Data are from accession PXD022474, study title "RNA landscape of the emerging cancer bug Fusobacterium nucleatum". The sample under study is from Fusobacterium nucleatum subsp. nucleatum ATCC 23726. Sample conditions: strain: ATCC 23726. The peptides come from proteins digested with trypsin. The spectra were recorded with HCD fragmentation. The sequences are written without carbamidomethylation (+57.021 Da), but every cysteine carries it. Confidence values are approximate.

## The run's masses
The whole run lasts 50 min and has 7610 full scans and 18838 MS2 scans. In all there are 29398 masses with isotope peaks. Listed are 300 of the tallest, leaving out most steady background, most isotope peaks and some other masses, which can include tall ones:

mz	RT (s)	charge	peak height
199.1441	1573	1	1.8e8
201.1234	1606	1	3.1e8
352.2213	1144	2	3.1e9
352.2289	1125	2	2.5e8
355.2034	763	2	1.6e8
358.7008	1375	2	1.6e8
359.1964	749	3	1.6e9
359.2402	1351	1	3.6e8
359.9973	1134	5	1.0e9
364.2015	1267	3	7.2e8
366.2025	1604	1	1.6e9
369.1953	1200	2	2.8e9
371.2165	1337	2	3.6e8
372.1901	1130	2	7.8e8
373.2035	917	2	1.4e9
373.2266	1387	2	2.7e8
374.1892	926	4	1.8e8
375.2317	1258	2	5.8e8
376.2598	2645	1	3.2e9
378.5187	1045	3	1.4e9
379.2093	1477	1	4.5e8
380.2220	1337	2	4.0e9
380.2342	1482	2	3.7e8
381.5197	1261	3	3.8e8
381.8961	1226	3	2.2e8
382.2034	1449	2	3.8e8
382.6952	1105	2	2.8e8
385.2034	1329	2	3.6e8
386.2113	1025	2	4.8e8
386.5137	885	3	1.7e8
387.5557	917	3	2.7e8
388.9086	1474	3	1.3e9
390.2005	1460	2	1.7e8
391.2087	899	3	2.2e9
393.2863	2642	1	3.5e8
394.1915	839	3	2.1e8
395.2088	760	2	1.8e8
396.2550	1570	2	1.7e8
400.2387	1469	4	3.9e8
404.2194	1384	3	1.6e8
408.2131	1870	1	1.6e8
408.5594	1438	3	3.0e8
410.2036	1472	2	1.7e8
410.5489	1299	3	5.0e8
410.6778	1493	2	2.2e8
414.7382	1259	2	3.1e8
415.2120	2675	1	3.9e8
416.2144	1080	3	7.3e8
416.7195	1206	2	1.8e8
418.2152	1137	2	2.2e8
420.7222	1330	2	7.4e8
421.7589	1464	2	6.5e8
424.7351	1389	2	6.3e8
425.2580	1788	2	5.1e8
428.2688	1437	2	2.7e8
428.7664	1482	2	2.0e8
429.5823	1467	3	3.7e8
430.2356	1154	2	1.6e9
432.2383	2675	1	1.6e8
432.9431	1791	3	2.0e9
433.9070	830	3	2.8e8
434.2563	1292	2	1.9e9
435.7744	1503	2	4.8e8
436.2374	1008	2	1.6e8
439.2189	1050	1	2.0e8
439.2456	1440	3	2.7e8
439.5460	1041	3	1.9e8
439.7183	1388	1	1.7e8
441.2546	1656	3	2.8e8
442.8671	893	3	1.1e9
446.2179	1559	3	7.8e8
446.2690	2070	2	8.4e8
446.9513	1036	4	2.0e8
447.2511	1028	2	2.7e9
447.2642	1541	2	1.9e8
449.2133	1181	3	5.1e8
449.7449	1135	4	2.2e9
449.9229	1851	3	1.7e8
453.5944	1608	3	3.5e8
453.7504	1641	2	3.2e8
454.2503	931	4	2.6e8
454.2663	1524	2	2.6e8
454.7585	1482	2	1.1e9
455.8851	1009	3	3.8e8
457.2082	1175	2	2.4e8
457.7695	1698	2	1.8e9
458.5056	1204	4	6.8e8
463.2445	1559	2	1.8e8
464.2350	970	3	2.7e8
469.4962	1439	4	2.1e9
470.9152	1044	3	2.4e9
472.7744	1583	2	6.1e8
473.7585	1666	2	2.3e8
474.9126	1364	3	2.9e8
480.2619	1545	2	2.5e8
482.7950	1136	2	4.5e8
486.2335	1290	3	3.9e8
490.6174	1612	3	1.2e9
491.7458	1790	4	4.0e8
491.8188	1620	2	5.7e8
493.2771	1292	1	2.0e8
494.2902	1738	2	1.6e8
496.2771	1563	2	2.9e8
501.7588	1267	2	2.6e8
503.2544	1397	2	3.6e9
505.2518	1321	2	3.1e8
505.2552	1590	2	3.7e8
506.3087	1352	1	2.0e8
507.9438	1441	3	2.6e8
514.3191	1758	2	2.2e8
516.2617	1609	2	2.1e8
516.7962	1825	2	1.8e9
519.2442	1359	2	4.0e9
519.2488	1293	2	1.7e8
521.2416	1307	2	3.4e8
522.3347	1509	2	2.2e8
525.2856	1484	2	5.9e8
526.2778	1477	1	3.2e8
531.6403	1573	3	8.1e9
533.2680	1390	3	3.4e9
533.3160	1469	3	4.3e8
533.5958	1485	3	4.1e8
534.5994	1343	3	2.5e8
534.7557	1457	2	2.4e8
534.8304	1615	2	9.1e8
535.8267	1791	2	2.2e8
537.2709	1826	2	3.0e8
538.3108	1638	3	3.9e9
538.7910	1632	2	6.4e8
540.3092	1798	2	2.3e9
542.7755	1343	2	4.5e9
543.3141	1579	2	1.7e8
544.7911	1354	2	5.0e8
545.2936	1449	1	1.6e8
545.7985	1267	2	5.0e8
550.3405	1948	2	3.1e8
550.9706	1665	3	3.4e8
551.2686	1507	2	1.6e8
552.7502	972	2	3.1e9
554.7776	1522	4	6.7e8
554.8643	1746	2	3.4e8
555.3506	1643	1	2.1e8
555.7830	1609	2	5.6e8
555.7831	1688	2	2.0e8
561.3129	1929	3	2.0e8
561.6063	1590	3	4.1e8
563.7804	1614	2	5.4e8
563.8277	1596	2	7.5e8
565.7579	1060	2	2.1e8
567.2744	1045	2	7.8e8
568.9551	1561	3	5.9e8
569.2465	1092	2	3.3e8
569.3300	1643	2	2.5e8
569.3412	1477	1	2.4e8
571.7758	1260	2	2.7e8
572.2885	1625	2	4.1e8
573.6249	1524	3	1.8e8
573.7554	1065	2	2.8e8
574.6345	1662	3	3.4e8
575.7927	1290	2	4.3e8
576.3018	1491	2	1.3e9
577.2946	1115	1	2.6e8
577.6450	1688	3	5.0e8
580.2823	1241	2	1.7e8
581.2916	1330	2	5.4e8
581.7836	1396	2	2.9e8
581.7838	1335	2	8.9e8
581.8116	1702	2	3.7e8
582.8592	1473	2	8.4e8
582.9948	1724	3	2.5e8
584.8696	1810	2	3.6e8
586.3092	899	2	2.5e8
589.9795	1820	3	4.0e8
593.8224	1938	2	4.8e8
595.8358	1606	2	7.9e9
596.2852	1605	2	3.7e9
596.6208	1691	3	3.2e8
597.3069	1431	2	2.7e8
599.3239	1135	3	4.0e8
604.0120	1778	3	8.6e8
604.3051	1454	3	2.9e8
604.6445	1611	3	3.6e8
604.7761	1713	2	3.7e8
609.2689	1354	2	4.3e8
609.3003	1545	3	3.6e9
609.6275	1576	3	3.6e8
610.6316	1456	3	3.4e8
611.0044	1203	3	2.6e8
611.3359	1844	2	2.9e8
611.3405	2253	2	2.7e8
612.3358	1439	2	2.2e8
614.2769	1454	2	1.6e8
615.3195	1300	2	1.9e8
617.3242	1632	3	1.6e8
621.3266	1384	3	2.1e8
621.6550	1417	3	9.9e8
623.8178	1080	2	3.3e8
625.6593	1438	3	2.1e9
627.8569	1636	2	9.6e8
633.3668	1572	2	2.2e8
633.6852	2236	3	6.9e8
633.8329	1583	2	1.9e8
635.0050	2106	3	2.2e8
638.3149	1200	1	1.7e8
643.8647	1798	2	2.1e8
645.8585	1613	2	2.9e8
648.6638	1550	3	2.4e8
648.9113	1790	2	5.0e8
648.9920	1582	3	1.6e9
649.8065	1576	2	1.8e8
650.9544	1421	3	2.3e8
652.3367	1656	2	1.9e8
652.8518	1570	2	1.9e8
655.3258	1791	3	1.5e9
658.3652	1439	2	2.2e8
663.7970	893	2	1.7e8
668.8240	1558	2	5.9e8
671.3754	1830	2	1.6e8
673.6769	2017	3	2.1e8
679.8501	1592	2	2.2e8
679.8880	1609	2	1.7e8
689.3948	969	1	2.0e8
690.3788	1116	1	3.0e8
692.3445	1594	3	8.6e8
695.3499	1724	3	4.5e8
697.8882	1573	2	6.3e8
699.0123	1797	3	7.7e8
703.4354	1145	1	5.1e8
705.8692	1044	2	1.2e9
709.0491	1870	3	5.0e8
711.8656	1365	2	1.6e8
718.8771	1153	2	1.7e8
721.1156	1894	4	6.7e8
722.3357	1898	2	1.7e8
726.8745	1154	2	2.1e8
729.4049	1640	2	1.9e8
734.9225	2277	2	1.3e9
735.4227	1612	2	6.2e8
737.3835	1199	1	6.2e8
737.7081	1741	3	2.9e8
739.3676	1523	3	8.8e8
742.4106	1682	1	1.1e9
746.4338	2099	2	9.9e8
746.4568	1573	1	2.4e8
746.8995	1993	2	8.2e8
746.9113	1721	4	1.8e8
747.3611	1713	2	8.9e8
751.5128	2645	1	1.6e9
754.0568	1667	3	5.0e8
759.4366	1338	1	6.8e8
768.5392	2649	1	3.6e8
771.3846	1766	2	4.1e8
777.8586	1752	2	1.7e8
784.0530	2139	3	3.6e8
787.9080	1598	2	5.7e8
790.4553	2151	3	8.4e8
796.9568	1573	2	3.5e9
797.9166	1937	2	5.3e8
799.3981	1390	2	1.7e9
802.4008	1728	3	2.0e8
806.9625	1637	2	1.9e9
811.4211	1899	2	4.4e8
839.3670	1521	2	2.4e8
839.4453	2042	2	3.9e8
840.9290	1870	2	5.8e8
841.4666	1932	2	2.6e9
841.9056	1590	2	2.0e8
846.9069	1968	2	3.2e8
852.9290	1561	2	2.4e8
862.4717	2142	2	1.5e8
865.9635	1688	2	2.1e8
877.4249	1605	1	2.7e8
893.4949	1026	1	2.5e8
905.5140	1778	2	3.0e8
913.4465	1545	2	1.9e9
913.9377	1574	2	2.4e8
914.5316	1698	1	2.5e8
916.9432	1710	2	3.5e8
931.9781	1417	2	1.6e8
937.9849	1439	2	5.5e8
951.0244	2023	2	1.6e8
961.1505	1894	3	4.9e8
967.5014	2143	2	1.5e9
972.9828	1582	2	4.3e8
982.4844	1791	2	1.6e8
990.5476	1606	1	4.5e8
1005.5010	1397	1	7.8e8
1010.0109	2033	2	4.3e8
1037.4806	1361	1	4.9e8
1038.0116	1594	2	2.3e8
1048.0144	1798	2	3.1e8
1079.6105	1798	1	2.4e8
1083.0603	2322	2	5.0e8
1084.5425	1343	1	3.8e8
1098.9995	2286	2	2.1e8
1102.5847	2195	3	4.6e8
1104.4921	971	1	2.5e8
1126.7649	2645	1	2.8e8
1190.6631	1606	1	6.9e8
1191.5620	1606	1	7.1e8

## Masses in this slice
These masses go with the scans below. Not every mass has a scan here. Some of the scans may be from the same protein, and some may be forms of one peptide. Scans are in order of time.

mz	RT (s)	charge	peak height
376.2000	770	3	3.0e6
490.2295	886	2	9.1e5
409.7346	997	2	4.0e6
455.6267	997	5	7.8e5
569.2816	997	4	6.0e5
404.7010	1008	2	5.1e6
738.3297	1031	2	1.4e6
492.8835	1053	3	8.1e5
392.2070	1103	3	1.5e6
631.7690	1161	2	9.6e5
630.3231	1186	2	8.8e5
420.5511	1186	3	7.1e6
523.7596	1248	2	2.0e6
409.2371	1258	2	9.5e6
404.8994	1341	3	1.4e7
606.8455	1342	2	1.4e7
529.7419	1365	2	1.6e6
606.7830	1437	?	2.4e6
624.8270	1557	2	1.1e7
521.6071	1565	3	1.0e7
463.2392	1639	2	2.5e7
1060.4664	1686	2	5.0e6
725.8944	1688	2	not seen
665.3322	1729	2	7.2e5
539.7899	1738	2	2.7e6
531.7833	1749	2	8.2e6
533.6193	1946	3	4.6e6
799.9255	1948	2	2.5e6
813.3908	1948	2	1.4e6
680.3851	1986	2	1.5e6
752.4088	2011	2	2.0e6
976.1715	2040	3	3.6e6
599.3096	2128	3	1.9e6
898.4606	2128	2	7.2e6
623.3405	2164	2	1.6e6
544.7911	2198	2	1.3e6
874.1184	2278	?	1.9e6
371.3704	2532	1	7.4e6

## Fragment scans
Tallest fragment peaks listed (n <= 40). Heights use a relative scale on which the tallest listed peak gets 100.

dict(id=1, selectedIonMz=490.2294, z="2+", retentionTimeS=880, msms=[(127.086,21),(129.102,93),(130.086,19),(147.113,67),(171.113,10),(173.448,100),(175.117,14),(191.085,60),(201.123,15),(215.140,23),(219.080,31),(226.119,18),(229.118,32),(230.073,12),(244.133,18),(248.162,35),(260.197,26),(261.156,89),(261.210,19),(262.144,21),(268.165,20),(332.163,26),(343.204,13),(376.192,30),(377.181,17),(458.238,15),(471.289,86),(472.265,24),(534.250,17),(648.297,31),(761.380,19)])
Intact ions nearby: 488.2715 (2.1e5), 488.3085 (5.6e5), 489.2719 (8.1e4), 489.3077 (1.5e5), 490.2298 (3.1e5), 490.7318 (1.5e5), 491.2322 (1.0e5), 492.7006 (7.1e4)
Top candidate: M(ox)AINSAN(deam)NK
Estimated probability: 75%
Could also be: M(ox)AINSANN(deam)K - 25%
The fragments leave the site open.
From: Uncharacterized protein (HMPREF0397_1798, D5RF13)
Peak assignments (top candidate):
129.102,y1-H2O
261.156,y2
147.113,y1
191.085,a2
219.080,b2
648.297,y6
332.163,b3
268.165,b3-CH4SO
130.086,y1-NH3
761.380,y7
244.133,y2-NH3
534.250,y5

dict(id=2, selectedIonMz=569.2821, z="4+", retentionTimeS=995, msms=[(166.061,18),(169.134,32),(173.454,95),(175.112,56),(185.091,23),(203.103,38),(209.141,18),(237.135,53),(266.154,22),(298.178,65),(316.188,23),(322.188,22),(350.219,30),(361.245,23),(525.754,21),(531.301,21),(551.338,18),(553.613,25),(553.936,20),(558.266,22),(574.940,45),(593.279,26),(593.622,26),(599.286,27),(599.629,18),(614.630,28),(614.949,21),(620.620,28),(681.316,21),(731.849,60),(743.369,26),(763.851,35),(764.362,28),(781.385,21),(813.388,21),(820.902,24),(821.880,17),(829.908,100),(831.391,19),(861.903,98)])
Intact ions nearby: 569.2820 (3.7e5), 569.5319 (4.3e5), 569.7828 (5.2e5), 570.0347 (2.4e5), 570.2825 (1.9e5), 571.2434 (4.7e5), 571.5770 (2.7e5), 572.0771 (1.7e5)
Top candidate: TTLVHPVTSSHSHM(ox)PDEARR
Estimated probability: 90%
Could also be: none
From: Cys/Met metabolism PLP-dependent enzyme (HMPREF0397_2021, D5RFN6)
Peak assignments:
829.908,y15-CH4SO²⁺
861.903,y15²⁺
298.178,b3-H2O
731.849,y13-CH4SO²⁺
574.940,y15³⁺
203.103,b2
763.851,y13²⁺
350.219,internal-LVH
620.620,y16³⁺
316.188,b3
185.091,b2-H2O
266.154,y4²⁺
781.385,y14-CH4SO²⁺
813.388,y14²⁺
531.301,y4

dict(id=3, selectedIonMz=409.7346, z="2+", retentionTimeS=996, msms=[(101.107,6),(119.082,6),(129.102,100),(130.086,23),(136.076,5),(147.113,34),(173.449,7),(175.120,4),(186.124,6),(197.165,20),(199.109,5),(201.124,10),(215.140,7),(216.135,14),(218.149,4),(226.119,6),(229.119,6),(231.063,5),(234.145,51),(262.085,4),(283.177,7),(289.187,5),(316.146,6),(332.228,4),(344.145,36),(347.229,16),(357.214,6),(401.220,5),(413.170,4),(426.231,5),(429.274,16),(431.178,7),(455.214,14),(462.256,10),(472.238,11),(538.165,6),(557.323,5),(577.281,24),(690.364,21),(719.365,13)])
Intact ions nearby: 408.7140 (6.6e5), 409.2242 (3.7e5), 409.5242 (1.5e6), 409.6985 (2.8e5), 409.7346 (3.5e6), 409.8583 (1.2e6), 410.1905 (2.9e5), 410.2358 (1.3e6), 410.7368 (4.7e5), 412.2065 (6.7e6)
Top candidate: KIDDISK
Estimated probability: 99%
Could also be: none
From: Diguanylate phosphodiesterase (HMPREF0397_1836, D5RF50)
Peak assignments:
129.102,y1-H2O
234.145,y2
344.145,internal-IDD
147.113,y1
577.281,y5
130.086,y1-NH3
690.364,y6
347.229,y3
455.214,b4-NH3
216.135,y2-H2O
472.238,b4
462.256,y4
201.124,internal-IS
431.178,internal-DDIS
229.119,internal-ID
357.214,b3
101.107,a1
401.220,parent-NH3²⁺
231.063,internal-DD

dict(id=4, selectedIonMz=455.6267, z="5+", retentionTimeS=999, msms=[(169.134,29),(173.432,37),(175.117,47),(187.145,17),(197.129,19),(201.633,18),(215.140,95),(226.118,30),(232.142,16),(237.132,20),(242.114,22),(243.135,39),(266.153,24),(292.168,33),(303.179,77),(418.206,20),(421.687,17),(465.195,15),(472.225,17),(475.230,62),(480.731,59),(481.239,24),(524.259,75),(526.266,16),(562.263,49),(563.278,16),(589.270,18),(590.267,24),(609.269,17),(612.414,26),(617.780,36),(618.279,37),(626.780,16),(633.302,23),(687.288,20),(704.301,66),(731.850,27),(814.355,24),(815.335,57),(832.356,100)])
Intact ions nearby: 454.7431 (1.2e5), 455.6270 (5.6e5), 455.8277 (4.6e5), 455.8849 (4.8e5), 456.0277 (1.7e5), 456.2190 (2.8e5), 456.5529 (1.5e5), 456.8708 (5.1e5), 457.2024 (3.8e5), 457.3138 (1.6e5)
Top candidate: TTLVHPVTSSHSHM(ox)PDEARR
Estimated probability: 60%
Could also be: none
From: Cys/Met metabolism PLP-dependent enzyme (HMPREF0397_2021, D5RFN6), if the peptide is right
Peak assignments:
704.301,y12-H2O²⁺
175.117,y1
618.279,y10-NH3²⁺ isotope
617.780,y10-NH3²⁺
266.153,y4²⁺
201.633,y3²⁺

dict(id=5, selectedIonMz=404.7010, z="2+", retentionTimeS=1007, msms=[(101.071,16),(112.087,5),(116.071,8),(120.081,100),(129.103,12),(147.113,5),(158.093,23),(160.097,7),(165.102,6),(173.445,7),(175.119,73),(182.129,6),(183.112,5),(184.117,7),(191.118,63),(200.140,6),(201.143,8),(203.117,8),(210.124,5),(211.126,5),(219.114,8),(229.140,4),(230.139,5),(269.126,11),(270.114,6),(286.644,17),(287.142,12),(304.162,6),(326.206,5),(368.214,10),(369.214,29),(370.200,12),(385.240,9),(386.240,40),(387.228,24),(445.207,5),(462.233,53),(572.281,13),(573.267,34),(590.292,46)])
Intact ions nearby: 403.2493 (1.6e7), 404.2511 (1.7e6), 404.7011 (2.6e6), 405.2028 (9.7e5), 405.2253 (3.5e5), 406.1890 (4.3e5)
Top candidate: AFQGTER
Estimated probability: 70%
Could also be: none
From: HMGL-like protein (oadA, D5RB19), if the peptide is right
Peak assignments:
120.081,imm. F
175.119,y1
191.118,a2
462.233,y4
590.292,y5
573.267,y5-NH3
158.093,y1-NH3
286.644,y5-H2O²⁺
101.071,imm. Q
572.281,y5-H2O
219.114,b2
304.162,y2
445.207,y4-NH3
112.087,imm. R-NH3

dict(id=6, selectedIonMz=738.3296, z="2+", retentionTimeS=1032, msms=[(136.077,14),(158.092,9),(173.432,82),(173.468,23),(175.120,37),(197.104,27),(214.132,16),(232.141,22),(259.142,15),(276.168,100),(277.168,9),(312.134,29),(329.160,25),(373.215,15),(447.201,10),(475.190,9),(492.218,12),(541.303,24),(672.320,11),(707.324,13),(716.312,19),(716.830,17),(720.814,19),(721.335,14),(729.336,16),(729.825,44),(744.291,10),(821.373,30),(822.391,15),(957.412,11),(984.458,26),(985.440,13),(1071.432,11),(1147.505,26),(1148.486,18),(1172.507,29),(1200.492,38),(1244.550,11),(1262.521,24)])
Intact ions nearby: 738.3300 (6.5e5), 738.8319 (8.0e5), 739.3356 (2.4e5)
Top candidate: GRDYYNSTNETR
Estimated probability: 99%
Could also be: none
From: Uncharacterized protein (HMPREF0397_1798, D5RF13)
Peak assignments:
276.168,y2
729.825,parent-NH3²⁺
1200.492,b10
175.120,y1
821.373,y7
312.134,b3-NH3
197.104,b2-NH3
1147.505,y9
329.160,b3
1262.521,y10
214.132,b2
729.336,parent-H2O²⁺
259.142,y2-NH3
136.077,imm. Y
707.324,y6
492.218,b4
1071.432,b9
957.412,b8
158.092,y1-NH3
475.190,b4-NH3

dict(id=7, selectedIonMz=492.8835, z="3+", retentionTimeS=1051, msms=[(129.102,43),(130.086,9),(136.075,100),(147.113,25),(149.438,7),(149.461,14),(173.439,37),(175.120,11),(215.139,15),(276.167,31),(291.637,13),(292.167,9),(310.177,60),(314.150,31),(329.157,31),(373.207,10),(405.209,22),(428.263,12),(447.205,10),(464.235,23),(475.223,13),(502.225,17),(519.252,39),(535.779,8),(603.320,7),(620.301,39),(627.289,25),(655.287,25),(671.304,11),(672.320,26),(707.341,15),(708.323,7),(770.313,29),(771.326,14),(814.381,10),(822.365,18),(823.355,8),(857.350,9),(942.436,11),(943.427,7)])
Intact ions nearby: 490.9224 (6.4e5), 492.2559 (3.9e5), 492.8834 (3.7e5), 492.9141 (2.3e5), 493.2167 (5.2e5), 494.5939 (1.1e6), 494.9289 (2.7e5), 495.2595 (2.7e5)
Relative to scan 6, the neutral mass is about 0.98 Da heavier. Recurring here: scan 6's b3, y1 and y2. Moved by the same mass: scan 6's y7 to 822.365.
Top candidate: GRDYYN(deam)STNETR
Estimated probability: 99%
Could also be: none
From: Uncharacterized protein (HMPREF0397_1798, D5RF13)
Peak assignments:
136.075,imm. Y
519.252,y4
620.301,y5
329.157,b3
276.167,y2
770.313,b6
655.287,b5
627.289,a5
405.209,y3
822.365,y7
502.225,y4-NH3
707.341,y6
175.120,y1
857.350,b7

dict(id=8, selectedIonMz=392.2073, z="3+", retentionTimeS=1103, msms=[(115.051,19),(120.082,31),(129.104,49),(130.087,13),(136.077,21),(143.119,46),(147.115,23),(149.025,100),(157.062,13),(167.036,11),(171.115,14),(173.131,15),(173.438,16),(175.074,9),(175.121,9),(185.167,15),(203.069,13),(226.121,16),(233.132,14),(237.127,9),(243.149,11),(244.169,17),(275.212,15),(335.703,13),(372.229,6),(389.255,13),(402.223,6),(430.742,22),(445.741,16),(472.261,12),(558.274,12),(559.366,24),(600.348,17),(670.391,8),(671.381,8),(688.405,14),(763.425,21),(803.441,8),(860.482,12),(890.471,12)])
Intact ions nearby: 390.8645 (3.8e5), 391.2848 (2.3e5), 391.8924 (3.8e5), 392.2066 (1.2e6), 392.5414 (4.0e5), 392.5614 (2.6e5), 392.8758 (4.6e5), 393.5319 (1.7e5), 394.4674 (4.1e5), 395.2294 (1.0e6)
Top candidate: GGGLSDEGLNKK
Estimated probability: 99%
Could also be: none
From: Nicotinate-nucleotide--dimethylbenzimidazole phosphoribosyltransferase (cobT, D5REF1)
Peak assignments:
129.104,y1-H2O
559.366,y5
147.115,y1
115.051,b2
445.741,y8²⁺
275.212,y2
688.405,y6
335.703,y6-H2O²⁺
130.087,y1-NH3
389.255,y3
890.471,y8
671.381,y6-NH3
803.441,y7
670.391,y6-H2O
372.229,y3-NH3
402.223,y7²⁺

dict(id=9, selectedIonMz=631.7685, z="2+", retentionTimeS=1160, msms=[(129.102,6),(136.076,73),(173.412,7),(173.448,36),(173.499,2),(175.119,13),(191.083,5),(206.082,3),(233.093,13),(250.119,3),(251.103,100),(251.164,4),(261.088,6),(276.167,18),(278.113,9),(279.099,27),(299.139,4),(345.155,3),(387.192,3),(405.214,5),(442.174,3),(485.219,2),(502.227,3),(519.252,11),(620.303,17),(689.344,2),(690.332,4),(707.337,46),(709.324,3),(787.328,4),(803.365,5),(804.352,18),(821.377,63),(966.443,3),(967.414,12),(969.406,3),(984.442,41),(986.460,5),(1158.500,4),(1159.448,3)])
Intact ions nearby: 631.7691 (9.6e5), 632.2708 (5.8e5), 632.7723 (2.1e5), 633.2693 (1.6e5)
Relative to scan 6, the neutral mass is about 213.12 Da lighter. Recurring here: scan 6's y1, y2, y6 and y7. Shifted by that mass: scan 6's b4 to 279.099 (b2 here).
Top candidate: DYYNSTNETR
Estimated probability: 99%
Could also be: none
From: Uncharacterized protein (HMPREF0397_1798, D5RF13)
Peak assignments:
251.103,a2
136.076,imm. Y
821.377,y7
707.337,y6
984.442,y8
279.099,b2
276.167,y2
804.352,y7-NH3
620.303,y5
175.119,y1
967.414,y8-NH3
519.252,y4
278.113,internal-YN
261.088,b2-H2O
803.365,y7-H2O
405.214,y3
502.227,y4-NH3
250.119,internal-YN-CO

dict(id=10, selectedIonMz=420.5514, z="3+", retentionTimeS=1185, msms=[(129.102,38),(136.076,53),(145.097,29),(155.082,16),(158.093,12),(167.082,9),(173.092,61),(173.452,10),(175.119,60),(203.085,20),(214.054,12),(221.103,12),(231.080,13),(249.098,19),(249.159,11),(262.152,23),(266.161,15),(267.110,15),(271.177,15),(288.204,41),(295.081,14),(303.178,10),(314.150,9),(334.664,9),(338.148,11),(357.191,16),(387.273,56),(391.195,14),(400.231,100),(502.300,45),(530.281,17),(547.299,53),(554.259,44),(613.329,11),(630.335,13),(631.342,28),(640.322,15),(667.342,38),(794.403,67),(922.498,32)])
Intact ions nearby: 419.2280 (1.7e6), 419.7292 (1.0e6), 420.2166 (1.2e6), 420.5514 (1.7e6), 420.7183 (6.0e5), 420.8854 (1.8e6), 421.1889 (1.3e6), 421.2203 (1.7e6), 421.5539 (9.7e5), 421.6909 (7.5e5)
Top candidate: AEHKYEDVLR
Estimated probability: 99%
Could also be: none
From: HMGL-like protein (oadA, D5RB19)
Peak assignments:
794.403,y6
173.092,a2
175.119,y1
387.273,y3
136.076,imm. Y
502.300,y4
288.204,y2
922.498,y7
631.342,y5
249.098,internal-EH-H2O
530.281,y8²⁺
266.161,internal-HK
267.110,internal-EH
271.177,y2-NH3
158.093,y1-NH3
338.148,b3
613.329,y5-H2O

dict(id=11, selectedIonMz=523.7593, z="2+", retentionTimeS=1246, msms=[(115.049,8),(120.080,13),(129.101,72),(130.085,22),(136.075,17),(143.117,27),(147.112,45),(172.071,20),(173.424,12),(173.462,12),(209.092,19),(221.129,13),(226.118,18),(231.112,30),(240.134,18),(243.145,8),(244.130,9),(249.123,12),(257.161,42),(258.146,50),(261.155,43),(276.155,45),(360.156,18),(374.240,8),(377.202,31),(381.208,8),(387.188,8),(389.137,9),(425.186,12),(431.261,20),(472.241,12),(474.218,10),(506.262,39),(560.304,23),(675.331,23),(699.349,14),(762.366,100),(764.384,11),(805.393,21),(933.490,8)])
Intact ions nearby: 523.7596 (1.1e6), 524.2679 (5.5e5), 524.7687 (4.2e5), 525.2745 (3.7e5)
Compared with scan 8, the neutral mass is about 128.10 Da lighter. Shared peaks include that scan's b2 and y1. Shifted by that mass: scan 8's y3 to 261.155 (y2 here), y5 to 431.261 (y4 here), y6 to 560.304 (y5 here), y7 to 675.331 (y6 here), y8 to 762.366 (y7 here).
Top candidate: GGGLSDEGLNK
Estimated probability: 99%
Could also be: none
From: Nicotinate-nucleotide--dimethylbenzimidazole phosphoribosyltransferase (cobT, D5REF1)
Peak assignments:
762.366,y7
129.101,y1-H2O
258.146,internal-GLS
147.112,y1
261.155,y2
560.304,y5
675.331,y6
130.085,y1-NH3
431.261,y4
172.071,b3
240.134,internal-GLS-H2O
244.130,y2-NH3
115.049,b2
374.240,y3
243.145,y2-H2O

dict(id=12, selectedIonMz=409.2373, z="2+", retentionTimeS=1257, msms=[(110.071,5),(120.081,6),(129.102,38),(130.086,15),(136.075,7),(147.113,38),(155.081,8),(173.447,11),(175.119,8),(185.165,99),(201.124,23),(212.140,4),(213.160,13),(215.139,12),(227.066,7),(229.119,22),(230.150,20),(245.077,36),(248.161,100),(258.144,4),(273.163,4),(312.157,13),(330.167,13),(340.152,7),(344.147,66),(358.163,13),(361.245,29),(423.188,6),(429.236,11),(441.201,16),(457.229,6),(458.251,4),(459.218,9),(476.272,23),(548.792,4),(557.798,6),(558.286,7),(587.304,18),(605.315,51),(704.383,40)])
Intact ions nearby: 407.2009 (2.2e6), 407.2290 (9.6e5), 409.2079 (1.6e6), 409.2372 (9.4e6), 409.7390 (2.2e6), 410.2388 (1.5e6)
Top candidate: IVEDITK
Estimated probability: 99%
Could also be: none
From: Uncharacterized protein (HMPREF0397_1798, D5RF13)
Peak assignments:
248.161,y2
185.165,a2
344.147,internal-VED
605.315,y5
704.383,y6
147.113,y1
129.102,y1-H2O
245.077,internal-ED
361.245,y3
201.124,internal-VE-CO
476.272,y4
229.119,internal-VE
230.150,y2-H2O
587.304,y5-H2O
130.086,y1-NH3
330.167,internal-DIT
358.163,internal-EDI
312.157,internal-DIT-H2O
213.160,b2
215.139,internal-IT
429.236,a4
227.066,internal-ED-H2O
340.152,internal-EDI-H2O
457.229,b4

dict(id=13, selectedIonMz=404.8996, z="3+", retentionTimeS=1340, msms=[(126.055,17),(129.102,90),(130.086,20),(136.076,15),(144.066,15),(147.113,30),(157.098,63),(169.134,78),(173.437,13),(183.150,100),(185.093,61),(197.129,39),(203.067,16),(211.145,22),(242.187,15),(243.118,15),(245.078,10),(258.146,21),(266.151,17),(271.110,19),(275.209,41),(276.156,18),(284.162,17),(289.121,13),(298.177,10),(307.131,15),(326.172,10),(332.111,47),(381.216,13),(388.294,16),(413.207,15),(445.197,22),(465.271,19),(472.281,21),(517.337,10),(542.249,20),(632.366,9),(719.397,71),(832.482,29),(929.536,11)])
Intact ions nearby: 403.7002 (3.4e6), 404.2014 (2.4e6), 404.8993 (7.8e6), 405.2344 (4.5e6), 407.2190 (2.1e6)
Top candidate: SPVPISDEIKK
Estimated probability: 99%
Could also be: none
From: HMGL-like protein (oadA, D5RB19)
Peak assignments:
129.102,y1-H2O
719.397,y6
157.098,a2
185.093,b2
332.111,internal-SDE
275.209,y2
147.113,y1
832.482,y7
445.197,internal-ISDE
542.249,internal-PISDE
130.086,y1-NH3
465.271,y8²⁺
266.151,b3-H2O
284.162,b3
388.294,y3
413.207,internal-PISD
381.216,b4
929.536,y8
517.337,y4
298.177,internal-PIS
632.366,y5

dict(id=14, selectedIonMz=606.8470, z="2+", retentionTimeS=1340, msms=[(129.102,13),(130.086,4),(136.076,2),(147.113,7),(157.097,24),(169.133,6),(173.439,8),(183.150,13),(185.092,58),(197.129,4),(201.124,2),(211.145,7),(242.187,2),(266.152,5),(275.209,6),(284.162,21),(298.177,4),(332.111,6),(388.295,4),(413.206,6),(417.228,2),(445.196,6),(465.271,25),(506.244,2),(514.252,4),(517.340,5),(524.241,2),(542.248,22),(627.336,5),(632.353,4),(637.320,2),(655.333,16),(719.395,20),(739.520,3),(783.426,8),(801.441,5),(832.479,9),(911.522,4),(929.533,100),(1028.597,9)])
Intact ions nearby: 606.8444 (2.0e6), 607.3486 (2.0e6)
The same neutral mass as scan 13, at another charge and at about the same time. Shared peaks include scan 13's y1, y2, y3, y4, y6, y7, y8 and y8²⁺.
Top candidate: SPVPISDEIKK
Estimated probability: 99%
Could also be: none
From: HMGL-like protein (oadA, D5RB19)
Peak assignments:
929.533,y8
185.092,b2
465.271,y8²⁺
157.097,a2
542.248,internal-PISDE
284.162,b3
719.395,y6
655.333,internal-PISDEI
129.102,y1-H2O
183.150,internal-PI-CO
832.479,y7
1028.597,y9
147.113,y1
211.145,internal-PI
275.209,y2
169.133,internal-PV-CO
445.196,internal-ISDE
332.111,internal-SDE
413.206,internal-PISD
517.340,y4
266.152,b3-H2O
911.522,y8-H2O
388.295,y3
130.086,y1-NH3
197.129,internal-PV
298.177,internal-PIS
201.124,internal-IS
242.187,internal-IK

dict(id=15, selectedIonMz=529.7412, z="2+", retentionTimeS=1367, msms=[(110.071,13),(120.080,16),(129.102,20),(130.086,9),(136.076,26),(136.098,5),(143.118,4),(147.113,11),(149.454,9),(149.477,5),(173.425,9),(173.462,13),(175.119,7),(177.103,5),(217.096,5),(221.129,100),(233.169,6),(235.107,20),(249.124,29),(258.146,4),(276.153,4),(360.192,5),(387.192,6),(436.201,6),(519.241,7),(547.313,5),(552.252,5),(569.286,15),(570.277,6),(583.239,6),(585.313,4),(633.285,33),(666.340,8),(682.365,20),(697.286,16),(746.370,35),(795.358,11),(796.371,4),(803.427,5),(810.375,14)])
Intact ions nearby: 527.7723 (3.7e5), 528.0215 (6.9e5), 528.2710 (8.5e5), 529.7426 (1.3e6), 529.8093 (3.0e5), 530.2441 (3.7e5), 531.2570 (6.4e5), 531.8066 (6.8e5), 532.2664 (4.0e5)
Top candidate: TFLNM(ox)NM(ox)R
Estimated probability: 99%
Could also be: none
From: Nicotinate-nucleotide--dimethylbenzimidazole phosphoribosyltransferase (cobT, D5REF1)
Peak assignments:
221.129,a2
746.370,y6-CH4SO
633.285,y5-CH4SO
249.124,b2
120.080,imm. F
697.286,y5
810.375,y6
519.241,y4-CH4SO
175.119,y1
436.201,y3
583.239,y4

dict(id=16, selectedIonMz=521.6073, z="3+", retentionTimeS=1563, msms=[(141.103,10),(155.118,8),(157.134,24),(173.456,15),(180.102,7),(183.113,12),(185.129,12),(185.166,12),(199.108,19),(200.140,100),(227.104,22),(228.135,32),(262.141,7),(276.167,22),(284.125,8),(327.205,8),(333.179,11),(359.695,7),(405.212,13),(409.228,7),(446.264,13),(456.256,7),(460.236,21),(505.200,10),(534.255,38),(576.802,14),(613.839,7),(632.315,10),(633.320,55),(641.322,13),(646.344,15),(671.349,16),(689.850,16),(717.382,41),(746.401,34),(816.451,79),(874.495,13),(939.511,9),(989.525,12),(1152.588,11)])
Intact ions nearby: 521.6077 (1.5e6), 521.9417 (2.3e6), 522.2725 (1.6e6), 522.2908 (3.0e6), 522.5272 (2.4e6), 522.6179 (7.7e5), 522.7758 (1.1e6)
Top candidate: LAPEYDKLVEETR
Estimated probability: 50%
Could also be: IAPEYDKLVEETR - 50%
Leucine and isoleucine cannot be told apart here.
From: HMGL-like protein (oadA, D5RB19)
Peak assignments (top candidate):
633.320,y5
534.255,y4
746.401,y6
157.134,a2
276.167,y2
460.236,y11³⁺
689.850,y11²⁺
576.802,y9²⁺
405.212,y3
641.322,y10²⁺
874.495,y7
185.129,b2
989.525,y8
1152.588,y9
632.315,y10-H2O²⁺

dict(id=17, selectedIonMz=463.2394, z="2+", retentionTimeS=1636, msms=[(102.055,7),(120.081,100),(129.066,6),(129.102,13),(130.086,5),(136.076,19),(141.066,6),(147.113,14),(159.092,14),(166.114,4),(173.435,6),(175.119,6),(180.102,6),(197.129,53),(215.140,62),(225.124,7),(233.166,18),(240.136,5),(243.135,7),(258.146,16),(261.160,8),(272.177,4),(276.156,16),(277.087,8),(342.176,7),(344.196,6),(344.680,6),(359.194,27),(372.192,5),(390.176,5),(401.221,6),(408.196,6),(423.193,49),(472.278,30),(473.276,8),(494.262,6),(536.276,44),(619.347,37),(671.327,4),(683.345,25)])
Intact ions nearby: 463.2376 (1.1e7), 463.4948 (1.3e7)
Top candidate: ELFLM(ox)EK
Estimated probability: 99%
Could also be: none
From: Uncharacterized protein (HMPREF0397_1798, D5RF13)
Peak assignments:
120.081,imm. F
215.140,a2
423.193,y3
536.276,y4
619.347,y5-CH4SO
472.278,y4-CH4SO
359.194,y3-CH4SO
683.345,y5
233.166,internal-LF-CO
276.156,y2
258.146,y2-H2O
147.113,y1
129.102,y1-H2O
277.087,internal-M(ox)E
261.160,internal-LF
225.124,b2-H2O
342.176,y5²⁺
102.055,a1
243.135,b2
408.196,internal-FLM(ox)
372.192,b3-H2O
130.086,y1-NH3

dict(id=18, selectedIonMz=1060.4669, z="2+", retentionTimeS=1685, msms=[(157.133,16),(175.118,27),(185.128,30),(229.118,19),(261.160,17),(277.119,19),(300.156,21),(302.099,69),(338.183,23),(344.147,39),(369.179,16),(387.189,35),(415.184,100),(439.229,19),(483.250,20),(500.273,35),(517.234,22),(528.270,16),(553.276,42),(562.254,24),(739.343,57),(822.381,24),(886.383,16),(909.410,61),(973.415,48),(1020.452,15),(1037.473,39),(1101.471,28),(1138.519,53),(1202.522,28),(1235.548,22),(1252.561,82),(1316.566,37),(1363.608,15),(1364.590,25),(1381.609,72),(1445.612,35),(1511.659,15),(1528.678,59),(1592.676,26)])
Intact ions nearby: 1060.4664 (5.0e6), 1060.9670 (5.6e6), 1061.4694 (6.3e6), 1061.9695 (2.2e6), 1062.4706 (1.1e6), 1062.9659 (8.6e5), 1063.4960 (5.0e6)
Top candidate: IADDLFENTQSM(ox)GENTYR
Estimated probability: 99%
Could also be: none
From: Uncharacterized protein (HMPREF0397_1798, D5RF13)
Peak assignments:
415.184,b4
1252.561,y11-CH4SO
1381.609,b12
302.099,internal-ADD
909.410,y8-CH4SO
1528.678,y13-CH4SO
739.343,y6
1138.519,y10-CH4SO
973.415,y8
553.276,y4
344.147,internal-DDL
1037.473,y9-CH4SO
1316.566,y11
387.189,a4
500.273,a5
1445.612,y12
185.128,b2
1101.471,y9
1202.522,y10
175.118,y1
1592.676,y13
1364.590,b12-NH3
822.381,y7-CH4SO
338.183,y2
300.156,b3
439.229,y3
229.118,internal-DL
277.119,internal-FE
261.160,internal-LF
157.133,a2
886.383,y7
528.270,b5
1363.608,b12-H2O

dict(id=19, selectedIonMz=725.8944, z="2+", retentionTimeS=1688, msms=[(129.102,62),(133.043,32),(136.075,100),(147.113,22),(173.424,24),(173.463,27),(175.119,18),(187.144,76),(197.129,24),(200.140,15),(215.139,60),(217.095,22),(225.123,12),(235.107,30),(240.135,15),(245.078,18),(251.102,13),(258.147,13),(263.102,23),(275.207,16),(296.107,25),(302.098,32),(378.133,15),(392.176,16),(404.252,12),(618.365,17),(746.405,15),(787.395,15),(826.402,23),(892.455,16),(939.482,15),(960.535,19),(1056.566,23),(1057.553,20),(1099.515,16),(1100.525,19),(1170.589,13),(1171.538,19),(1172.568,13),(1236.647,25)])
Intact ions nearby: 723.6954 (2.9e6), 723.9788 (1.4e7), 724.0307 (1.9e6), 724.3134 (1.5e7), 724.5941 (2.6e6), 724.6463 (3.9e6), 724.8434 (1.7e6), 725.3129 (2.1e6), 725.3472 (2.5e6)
Top candidate: TIFETIDNIKEK
Estimated probability: 90%
Could also be: none
From: Diguanylate phosphodiesterase (HMPREF0397_1836, D5RF50)
Peak assignments:
187.144,a2
129.102,y1-H2O
215.139,b2
1236.647,y10
197.129,b2-H2O
147.113,y1
960.535,y8
746.405,y6
258.147,y2-H2O
404.252,y3

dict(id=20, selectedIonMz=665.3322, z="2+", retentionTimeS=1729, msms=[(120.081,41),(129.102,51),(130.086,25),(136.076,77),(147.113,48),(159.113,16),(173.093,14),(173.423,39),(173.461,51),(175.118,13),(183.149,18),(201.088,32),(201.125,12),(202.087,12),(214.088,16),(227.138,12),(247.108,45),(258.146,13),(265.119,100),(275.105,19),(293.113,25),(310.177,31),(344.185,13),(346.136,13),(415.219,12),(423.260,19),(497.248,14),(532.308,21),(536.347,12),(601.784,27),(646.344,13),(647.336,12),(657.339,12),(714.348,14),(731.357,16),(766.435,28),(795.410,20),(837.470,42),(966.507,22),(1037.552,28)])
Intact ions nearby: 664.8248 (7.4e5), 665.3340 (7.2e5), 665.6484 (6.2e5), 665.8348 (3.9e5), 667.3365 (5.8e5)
Top candidate: EYAEATELLYK
Estimated probability: 99%
Could also be: none
From: Cys/Met metabolism PLP-dependent enzyme (HMPREF0397_2021, D5RFN6)
Peak assignments:
265.119,a2
136.076,imm. Y
129.102,y1-H2O
147.113,y1
837.470,y7
201.088,internal-AE
310.177,y2
1037.552,y9
766.435,y6
130.086,y1-NH3
293.113,b2
966.507,y8
423.260,y3
275.105,b2-H2O
173.093,internal-AT
346.136,b3-H2O
536.347,y4
415.219,internal-ATEL

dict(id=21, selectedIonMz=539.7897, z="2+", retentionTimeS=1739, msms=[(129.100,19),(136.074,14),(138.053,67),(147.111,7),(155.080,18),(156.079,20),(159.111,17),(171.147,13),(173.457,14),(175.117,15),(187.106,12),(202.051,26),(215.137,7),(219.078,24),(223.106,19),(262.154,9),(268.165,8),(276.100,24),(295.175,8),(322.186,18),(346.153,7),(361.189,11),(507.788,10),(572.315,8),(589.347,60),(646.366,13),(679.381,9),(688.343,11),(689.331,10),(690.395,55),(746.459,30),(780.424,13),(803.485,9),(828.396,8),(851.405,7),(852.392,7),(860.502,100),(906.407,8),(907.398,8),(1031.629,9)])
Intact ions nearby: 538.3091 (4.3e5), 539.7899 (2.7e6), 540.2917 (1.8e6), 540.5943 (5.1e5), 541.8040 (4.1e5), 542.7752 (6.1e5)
Top candidate: AM(ox)GITPGLFR
Estimated probability: 99%
Could also be: none
From: Cys/Met metabolism PLP-dependent enzyme (HMPREF0397_2021, D5RFN6)
Peak assignments:
860.502,y8
589.347,y5
690.395,y6
219.078,b2
276.100,b3
322.186,y2
155.080,b2-CH4SO
175.117,y1
507.788,parent-CH4SO²⁺
803.485,y7
268.165,internal-PGL
295.175,y5²⁺
572.315,y5-NH3
215.137,internal-IT

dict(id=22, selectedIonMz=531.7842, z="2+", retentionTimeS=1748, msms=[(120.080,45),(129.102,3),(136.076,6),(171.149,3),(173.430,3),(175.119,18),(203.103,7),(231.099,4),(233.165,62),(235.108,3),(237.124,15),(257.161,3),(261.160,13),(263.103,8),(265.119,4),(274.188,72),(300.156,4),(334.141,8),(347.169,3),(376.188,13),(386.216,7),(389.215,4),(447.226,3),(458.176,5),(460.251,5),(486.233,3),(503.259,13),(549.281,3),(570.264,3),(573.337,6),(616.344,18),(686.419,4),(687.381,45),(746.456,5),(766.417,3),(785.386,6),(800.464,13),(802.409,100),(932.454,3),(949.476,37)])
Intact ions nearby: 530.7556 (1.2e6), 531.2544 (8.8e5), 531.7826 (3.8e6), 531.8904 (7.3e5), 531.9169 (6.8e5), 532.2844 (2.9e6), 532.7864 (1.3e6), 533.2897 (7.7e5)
Top candidate: IFDALNDVR
Estimated probability: 99%
Could also be: none
From: HMGL-like protein (oadA, D5RB19)
Peak assignments:
802.409,y7
274.188,y2
233.165,a2
687.381,y6
120.080,imm. F
949.476,y8
616.344,y5
175.119,y1
503.259,y4
261.160,b2
376.188,b3
263.103,internal-FD
334.141,internal-FDA
785.386,y7-NH3
389.215,y3
300.156,internal-DAL
486.233,y4-NH3
235.108,internal-FD-CO
447.226,b4
932.454,y8-NH3
257.161,y2-NH3

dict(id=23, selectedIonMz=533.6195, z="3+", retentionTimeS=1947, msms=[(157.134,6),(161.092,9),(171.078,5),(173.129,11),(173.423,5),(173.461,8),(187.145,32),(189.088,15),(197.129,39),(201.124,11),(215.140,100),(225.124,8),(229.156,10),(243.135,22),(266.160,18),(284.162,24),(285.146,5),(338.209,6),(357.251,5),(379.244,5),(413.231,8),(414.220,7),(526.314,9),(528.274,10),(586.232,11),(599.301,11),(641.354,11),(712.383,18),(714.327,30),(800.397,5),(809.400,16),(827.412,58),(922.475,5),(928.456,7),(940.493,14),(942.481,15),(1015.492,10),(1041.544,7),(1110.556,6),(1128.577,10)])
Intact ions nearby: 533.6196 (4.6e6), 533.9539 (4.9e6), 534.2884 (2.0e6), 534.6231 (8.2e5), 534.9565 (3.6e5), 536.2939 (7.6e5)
Top candidate: EILSTIDADFHKLP
Estimated probability: 90%
Could also be: none
From: Uncharacterized protein (HMPREF0397_1798, D5RF13)
Peak assignments:
215.140,a2
243.135,b2
942.481,y8
528.274,y9²⁺
229.156,y2
526.314,internal-FHKL
413.231,internal-FHK
225.124,b2-H2O
414.220,y7²⁺
338.209,b3-H2O
379.244,internal-HKL
357.251,y3

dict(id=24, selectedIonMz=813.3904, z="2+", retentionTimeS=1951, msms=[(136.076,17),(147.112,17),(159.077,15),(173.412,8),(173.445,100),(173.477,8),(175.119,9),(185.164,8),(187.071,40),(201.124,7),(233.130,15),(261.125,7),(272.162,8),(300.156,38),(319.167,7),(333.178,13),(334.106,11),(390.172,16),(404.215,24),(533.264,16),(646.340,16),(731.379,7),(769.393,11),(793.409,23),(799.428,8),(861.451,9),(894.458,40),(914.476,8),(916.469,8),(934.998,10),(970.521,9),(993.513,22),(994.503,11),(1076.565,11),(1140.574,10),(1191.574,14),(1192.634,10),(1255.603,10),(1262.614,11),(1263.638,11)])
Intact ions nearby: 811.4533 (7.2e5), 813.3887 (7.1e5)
Top candidate: DALADM(ox)VTFLEAGEK
Estimated probability: 99%
Could also be: none
From: Cys/Met metabolism PLP-dependent enzyme (HMPREF0397_2021, D5RFN6)
Peak assignments:
187.071,b2
894.458,y8
300.156,b3
404.215,y4
793.409,y7
993.513,y9
147.112,y1
533.264,y5
646.340,y6
159.077,a2
333.178,y3
334.106,internal-ADM(ox)
1076.565,y10-CH4SO
1255.603,y11
1140.574,y10
272.162,a3
201.124,internal-VT

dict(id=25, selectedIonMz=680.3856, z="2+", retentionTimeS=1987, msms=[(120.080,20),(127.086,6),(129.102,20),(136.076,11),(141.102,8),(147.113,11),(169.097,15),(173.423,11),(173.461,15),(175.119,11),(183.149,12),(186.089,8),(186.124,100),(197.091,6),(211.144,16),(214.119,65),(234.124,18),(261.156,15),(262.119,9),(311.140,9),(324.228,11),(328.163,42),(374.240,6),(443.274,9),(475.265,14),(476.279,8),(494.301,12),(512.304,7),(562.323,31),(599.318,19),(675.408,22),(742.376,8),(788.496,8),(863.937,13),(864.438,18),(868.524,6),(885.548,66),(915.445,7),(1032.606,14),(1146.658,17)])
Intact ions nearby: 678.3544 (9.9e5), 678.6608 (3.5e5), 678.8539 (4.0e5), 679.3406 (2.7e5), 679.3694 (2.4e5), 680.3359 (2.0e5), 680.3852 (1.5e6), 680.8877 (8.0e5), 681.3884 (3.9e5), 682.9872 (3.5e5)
Top candidate: NVNFPIISTLNK
Estimated probability: 99%
Could also be: none
From: Diguanylate phosphodiesterase (HMPREF0397_1836, D5RF50)
Peak assignments:
186.124,a2
885.548,y8
214.119,b2
328.163,b3
562.323,y5
675.408,y6
129.102,y1-H2O
120.080,imm. F
234.124,internal-NF-CO
1146.658,y10
211.144,internal-PI
261.156,y2
1032.606,y9
183.149,internal-PI-CO
147.113,y1
324.228,internal-PII
443.274,y8²⁺
311.140,b3-NH3
262.119,internal-NF
788.496,y7
374.240,y3
197.091,b2-NH3
868.524,y8-NH3

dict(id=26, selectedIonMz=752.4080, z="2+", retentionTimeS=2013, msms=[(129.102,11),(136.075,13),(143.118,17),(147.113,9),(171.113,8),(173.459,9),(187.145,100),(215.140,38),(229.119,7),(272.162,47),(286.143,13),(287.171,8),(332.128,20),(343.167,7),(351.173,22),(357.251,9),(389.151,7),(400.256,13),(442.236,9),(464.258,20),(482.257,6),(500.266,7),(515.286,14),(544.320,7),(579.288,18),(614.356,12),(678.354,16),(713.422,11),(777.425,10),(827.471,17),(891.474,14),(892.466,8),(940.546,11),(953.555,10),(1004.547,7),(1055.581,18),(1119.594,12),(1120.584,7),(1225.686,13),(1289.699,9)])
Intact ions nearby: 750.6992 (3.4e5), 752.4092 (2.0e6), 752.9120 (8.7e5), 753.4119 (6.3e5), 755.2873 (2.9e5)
Top candidate: TLGIDLNVVDIGM(ox)K
Estimated probability: 99%
Could also be: none
From: Nicotinate-nucleotide--dimethylbenzimidazole phosphoribosyltransferase (cobT, D5REF1)
Peak assignments:
187.145,a2
272.162,b3
215.140,b2
351.173,y3
464.258,y4
579.288,y5
1055.581,y10-CH4SO
143.118,internal-LG-CO
827.471,y8-CH4SO
678.354,y6
891.474,y8
515.286,y5-CH4SO
286.143,internal-GID
1225.686,y12-CH4SO
400.256,y4-CH4SO
614.356,y6-CH4SO
1119.594,y10
129.102,y1-H2O
713.422,y7-CH4SO
777.425,y7
147.113,y1
1289.699,y12
442.236,internal-DLNV
287.171,y3-CH4SO
171.113,internal-LG
343.167,internal-DLN
229.119,internal-ID
500.266,b5
1004.547,y9
482.257,b5-H2O

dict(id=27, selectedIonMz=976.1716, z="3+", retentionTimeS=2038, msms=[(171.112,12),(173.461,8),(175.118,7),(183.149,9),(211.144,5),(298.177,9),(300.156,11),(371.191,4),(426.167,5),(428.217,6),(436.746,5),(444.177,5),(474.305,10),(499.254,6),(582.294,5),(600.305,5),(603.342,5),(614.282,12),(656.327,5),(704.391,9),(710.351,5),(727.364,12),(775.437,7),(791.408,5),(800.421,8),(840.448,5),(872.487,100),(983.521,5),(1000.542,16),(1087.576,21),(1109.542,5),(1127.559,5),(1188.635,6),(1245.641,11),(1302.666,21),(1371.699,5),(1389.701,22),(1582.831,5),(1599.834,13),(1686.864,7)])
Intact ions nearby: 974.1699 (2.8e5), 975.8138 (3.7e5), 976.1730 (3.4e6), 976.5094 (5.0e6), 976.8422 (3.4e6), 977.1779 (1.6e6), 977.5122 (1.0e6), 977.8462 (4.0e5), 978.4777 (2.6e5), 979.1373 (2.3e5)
Top candidate: AVEAGADIIDTAISPLSGGTSQPATESIVR
Estimated probability: 99%
Could also be: none
From: HMGL-like protein (oadA, D5RB19)
Peak assignments:
872.487,y8
1389.701,y14
1087.576,y10
1302.666,y13
1000.542,y9
1599.834,y16
727.364,b8
171.112,b2
614.282,b7
1245.641,y12
300.156,b3
474.305,y4
704.391,y6
183.149,internal-PL-CO
298.177,internal-ISP
800.421,y16²⁺
175.118,y1
775.437,y7
1686.864,y17
428.217,b5
1188.635,y11
499.254,b6
603.342,y5
436.746,y8²⁺
211.144,internal-PL
840.448,b9
1127.559,b12
1371.699,y14-H2O
1109.542,b12-H2O
791.408,y16-H2O²⁺
983.521,y9-NH3
371.191,b4

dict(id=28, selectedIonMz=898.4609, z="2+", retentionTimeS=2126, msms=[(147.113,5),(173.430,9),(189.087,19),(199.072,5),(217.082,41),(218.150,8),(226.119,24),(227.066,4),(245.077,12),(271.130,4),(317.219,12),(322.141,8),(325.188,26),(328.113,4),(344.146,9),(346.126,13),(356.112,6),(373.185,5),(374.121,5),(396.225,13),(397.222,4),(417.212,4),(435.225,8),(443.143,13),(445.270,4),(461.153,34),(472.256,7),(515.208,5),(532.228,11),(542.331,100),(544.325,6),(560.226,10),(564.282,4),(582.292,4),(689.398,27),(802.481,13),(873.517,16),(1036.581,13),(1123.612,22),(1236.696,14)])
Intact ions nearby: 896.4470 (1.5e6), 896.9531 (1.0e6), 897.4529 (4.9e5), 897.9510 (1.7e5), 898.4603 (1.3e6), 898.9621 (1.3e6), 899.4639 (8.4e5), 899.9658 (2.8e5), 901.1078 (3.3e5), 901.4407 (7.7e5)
Top candidate: SEEDVLSYALFPQVAK
Estimated probability: 99%
Could also be: none
From: HMGL-like protein (oadA, D5RB19)
Peak assignments:
542.331,y5
217.082,b2
461.153,b4
689.398,y6
325.188,internal-PQV
226.119,internal-PQ
1123.612,y10
189.087,a2
873.517,y8
1236.696,y11
396.225,internal-PQVA
346.126,b3
443.143,b4-H2O
802.481,y7
1036.581,y9
317.219,y3
245.077,internal-ED
532.228,a5
560.226,b5
344.146,internal-EDV
435.225,internal-LSYA
218.150,y2
322.141,internal-SYA
472.256,internal-FPQV
356.112,internal-EED-H2O
373.185,internal-FPQ
199.072,b2-H2O
147.113,y1
374.121,internal-EED
227.066,internal-ED-H2O
328.113,b3-H2O

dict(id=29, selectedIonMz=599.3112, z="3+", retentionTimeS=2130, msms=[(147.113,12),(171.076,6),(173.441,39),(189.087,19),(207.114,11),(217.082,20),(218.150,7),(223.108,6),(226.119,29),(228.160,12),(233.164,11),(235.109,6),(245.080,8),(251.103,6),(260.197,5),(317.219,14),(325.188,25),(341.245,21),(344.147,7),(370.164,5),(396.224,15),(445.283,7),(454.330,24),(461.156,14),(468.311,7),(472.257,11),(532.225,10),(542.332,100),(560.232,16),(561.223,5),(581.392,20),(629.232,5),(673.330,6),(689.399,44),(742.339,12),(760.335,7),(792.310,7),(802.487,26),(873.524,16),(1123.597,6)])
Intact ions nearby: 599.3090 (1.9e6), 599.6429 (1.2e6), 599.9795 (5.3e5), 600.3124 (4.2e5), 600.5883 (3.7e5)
The same neutral mass as scan 28, at another charge and at about the same time. The peaks in common include scan 28's y1, y2, y3, y5, y6, y7, y8 and y10.
Top candidate: SEEDVLSYALFPQVAK
Estimated probability: 99%
Could also be: none
From: HMGL-like protein (oadA, D5RB19)
Peak assignments:
542.332,y5
689.399,y6
226.119,internal-PQ
802.487,y7
325.188,internal-PQV
217.082,b2
189.087,a2
873.524,y8
396.224,internal-PQVA
461.156,b4
317.219,y3
147.113,y1
742.339,b7-H2O
207.114,internal-YA-CO
472.257,internal-FPQV
245.080,internal-ED
344.147,internal-EDV
445.283,y4
760.335,b7
218.150,y2
223.108,internal-SY-CO
235.109,internal-YA
1123.597,y10
251.103,internal-SY

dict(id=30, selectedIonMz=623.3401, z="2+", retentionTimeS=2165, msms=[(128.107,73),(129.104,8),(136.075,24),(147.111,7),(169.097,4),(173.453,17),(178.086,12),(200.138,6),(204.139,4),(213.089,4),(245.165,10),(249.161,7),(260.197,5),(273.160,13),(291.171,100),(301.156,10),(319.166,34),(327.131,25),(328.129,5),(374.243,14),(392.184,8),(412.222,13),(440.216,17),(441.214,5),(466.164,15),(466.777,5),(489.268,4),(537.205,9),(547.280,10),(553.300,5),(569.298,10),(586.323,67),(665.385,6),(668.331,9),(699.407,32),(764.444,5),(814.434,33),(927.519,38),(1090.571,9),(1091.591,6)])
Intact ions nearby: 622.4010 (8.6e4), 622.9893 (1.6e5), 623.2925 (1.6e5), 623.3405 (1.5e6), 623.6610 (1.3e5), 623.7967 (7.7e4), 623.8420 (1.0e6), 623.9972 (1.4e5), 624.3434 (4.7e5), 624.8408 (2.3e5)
Top candidate: (ac)-LYLDLPDNIK
Estimated probability: 80%
Could also be: none
From: Uncharacterized protein (HMPREF0397_1798, D5RF13), if the peptide is right
Peak assignments:
291.171,a2
128.107,a1
586.323,y5
927.519,y8
319.166,b2
814.434,y7
699.407,y6
327.131,internal-PDN
136.075,imm. Y
440.216,internal-LPDN
374.243,y3
547.280,b4
569.298,y5-NH3
301.156,b2-H2O
392.184,internal-YLD
129.104,y1-H2O
147.111,y1
260.197,y2
489.268,y4
213.089,internal-PD

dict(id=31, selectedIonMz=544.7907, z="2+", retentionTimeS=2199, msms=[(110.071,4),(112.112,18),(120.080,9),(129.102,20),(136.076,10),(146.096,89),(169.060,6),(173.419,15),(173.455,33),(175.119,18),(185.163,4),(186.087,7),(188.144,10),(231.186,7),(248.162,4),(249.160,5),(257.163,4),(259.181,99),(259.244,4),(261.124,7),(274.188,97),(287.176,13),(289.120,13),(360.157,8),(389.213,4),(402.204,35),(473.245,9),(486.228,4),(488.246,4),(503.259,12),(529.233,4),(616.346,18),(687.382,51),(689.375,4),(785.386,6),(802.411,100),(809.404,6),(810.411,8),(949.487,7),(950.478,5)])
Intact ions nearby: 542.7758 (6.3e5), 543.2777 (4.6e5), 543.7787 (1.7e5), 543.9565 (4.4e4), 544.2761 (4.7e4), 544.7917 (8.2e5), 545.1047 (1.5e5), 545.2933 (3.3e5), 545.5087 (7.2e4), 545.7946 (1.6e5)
Compared with scan 22, the neutral mass is about 26.01 Da heavier. The peaks in common include that scan's y1, y2, y3, y4, y5, y6, y7 and y8. Shifted by that mass: scan 22's b2 to 287.176, b3 to 402.204, b4 to 473.245.
Top candidate: (+26)-IFDALNDVR
Estimated probability: 85%
Could also be: none
From: HMGL-like protein (oadA, D5RB19)
Peak assignments:
802.411,y7
259.181,a2
274.188,y2
687.382,y6
402.204,b3
112.112,a1
616.346,y5
175.119,y1
287.176,b2
503.259,y4
120.080,imm. F
473.245,b4
949.487,y8
785.386,y7-NH3
486.228,y4-NH3
389.213,y3
257.163,y2-NH3

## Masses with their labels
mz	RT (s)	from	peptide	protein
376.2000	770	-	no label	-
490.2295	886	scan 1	M(ox)AINSAN(deam)NK (site uncertain)	Uncharacterized protein (D5RF13)
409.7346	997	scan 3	KIDDISK	Diguanylate phosphodiesterase (D5RF50)
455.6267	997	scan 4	TTLVHPVTSSHSHM(ox)PDEARR (uncertain)	Cys/Met metabolism PLP-dependent enzyme (D5RFN6), if the peptide is right
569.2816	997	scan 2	TTLVHPVTSSHSHM(ox)PDEARR	Cys/Met metabolism PLP-dependent enzyme (D5RFN6)
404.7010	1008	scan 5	AFQGTER (uncertain)	oadA, if the peptide is right
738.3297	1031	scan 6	GRDYYNSTNETR	Uncharacterized protein (D5RF13)
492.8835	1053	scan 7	GRDYYN(deam)STNETR	Uncharacterized protein (D5RF13)
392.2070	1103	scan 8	GGGLSDEGLNKK	cobT
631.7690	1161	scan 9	DYYNSTNETR	Uncharacterized protein (D5RF13)
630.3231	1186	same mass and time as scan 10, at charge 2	AEHKYEDVLR	oadA
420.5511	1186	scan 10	AEHKYEDVLR	oadA
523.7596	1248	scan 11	GGGLSDEGLNK	cobT
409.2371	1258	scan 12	IVEDITK	Uncharacterized protein (D5RF13)
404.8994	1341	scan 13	SPVPISDEIKK	oadA
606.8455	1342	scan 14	SPVPISDEIKK	oadA
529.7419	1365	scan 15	TFLNM(ox)NM(ox)R	cobT
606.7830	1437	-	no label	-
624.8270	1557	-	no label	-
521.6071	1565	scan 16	LAPEYDKLVEETR (I or L uncertain)	oadA
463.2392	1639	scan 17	ELFLM(ox)EK	Uncharacterized protein (D5RF13)
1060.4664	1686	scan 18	IADDLFENTQSM(ox)GENTYR	Uncharacterized protein (D5RF13)
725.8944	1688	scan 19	TIFETIDNIKEK	Diguanylate phosphodiesterase (D5RF50)
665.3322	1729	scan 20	EYAEATELLYK	Cys/Met metabolism PLP-dependent enzyme (D5RFN6)
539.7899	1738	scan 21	AM(ox)GITPGLFR	Cys/Met metabolism PLP-dependent enzyme (D5RFN6)
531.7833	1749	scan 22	IFDALNDVR	oadA
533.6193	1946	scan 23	EILSTIDADFHKLP	Uncharacterized protein (D5RF13)
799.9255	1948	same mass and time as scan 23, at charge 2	EILSTIDADFHKLP	Uncharacterized protein (D5RF13)
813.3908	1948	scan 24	DALADM(ox)VTFLEAGEK	Cys/Met metabolism PLP-dependent enzyme (D5RFN6)
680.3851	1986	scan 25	NVNFPIISTLNK	Diguanylate phosphodiesterase (D5RF50)
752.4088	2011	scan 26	TLGIDLNVVDIGM(ox)K	cobT
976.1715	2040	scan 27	AVEAGADIIDTAISPLSGGTSQPATESIVR	oadA
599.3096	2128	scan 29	SEEDVLSYALFPQVAK	oadA
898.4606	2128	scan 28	SEEDVLSYALFPQVAK	oadA
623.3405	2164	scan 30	(ac)-LYLDLPDNIK (uncertain)	Uncharacterized protein (D5RF13), if the peptide is right
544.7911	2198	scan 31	(+26)-IFDALNDVR	oadA
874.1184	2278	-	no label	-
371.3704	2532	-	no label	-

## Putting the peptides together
- Scans 1, 6, 7, 9, 12, 17, 18 and 23: 7 peptides of Uncharacterized protein (HMPREF0397_1798, D5RF13). These scans cover residues 42-50, 87-105, 135-152 and 344-364 of its 364 residues. Scan 30 may belong here too.
- Scans 2, 20, 21 and 24: 4 peptides of Cys/Met metabolism PLP-dependent enzyme (HMPREF0397_2021, D5RFN6). These scans cover residues 4-14, 64-78 and 343-372 of its 396 residues. Scan 4 may belong here too.
- Scans 3, 19 and 25: 3 peptides of Diguanylate phosphodiesterase (HMPREF0397_1836, D5RF50). These scans cover residues 75-86, 192-198 and 337-348 of its 360 residues.
- Scans 8, 11, 15 and 26: 4 peptides of Nicotinate-nucleotide--dimethylbenzimidazole phosphoribosyltransferase (cobT, D5REF1). These scans cover residues 107-120, 206-217 and 311-318 of its 354 residues.
- Scans 10, 13, 14, 16, 22, 27, 28, 29 and 31: 6 peptides of HMGL-like protein (oadA, D5RB19). These scans cover residues 115-123, 218-247, 316-325, 379-389, 406-418 and 423-438 of its 448 residues. Scan 5 may belong here too.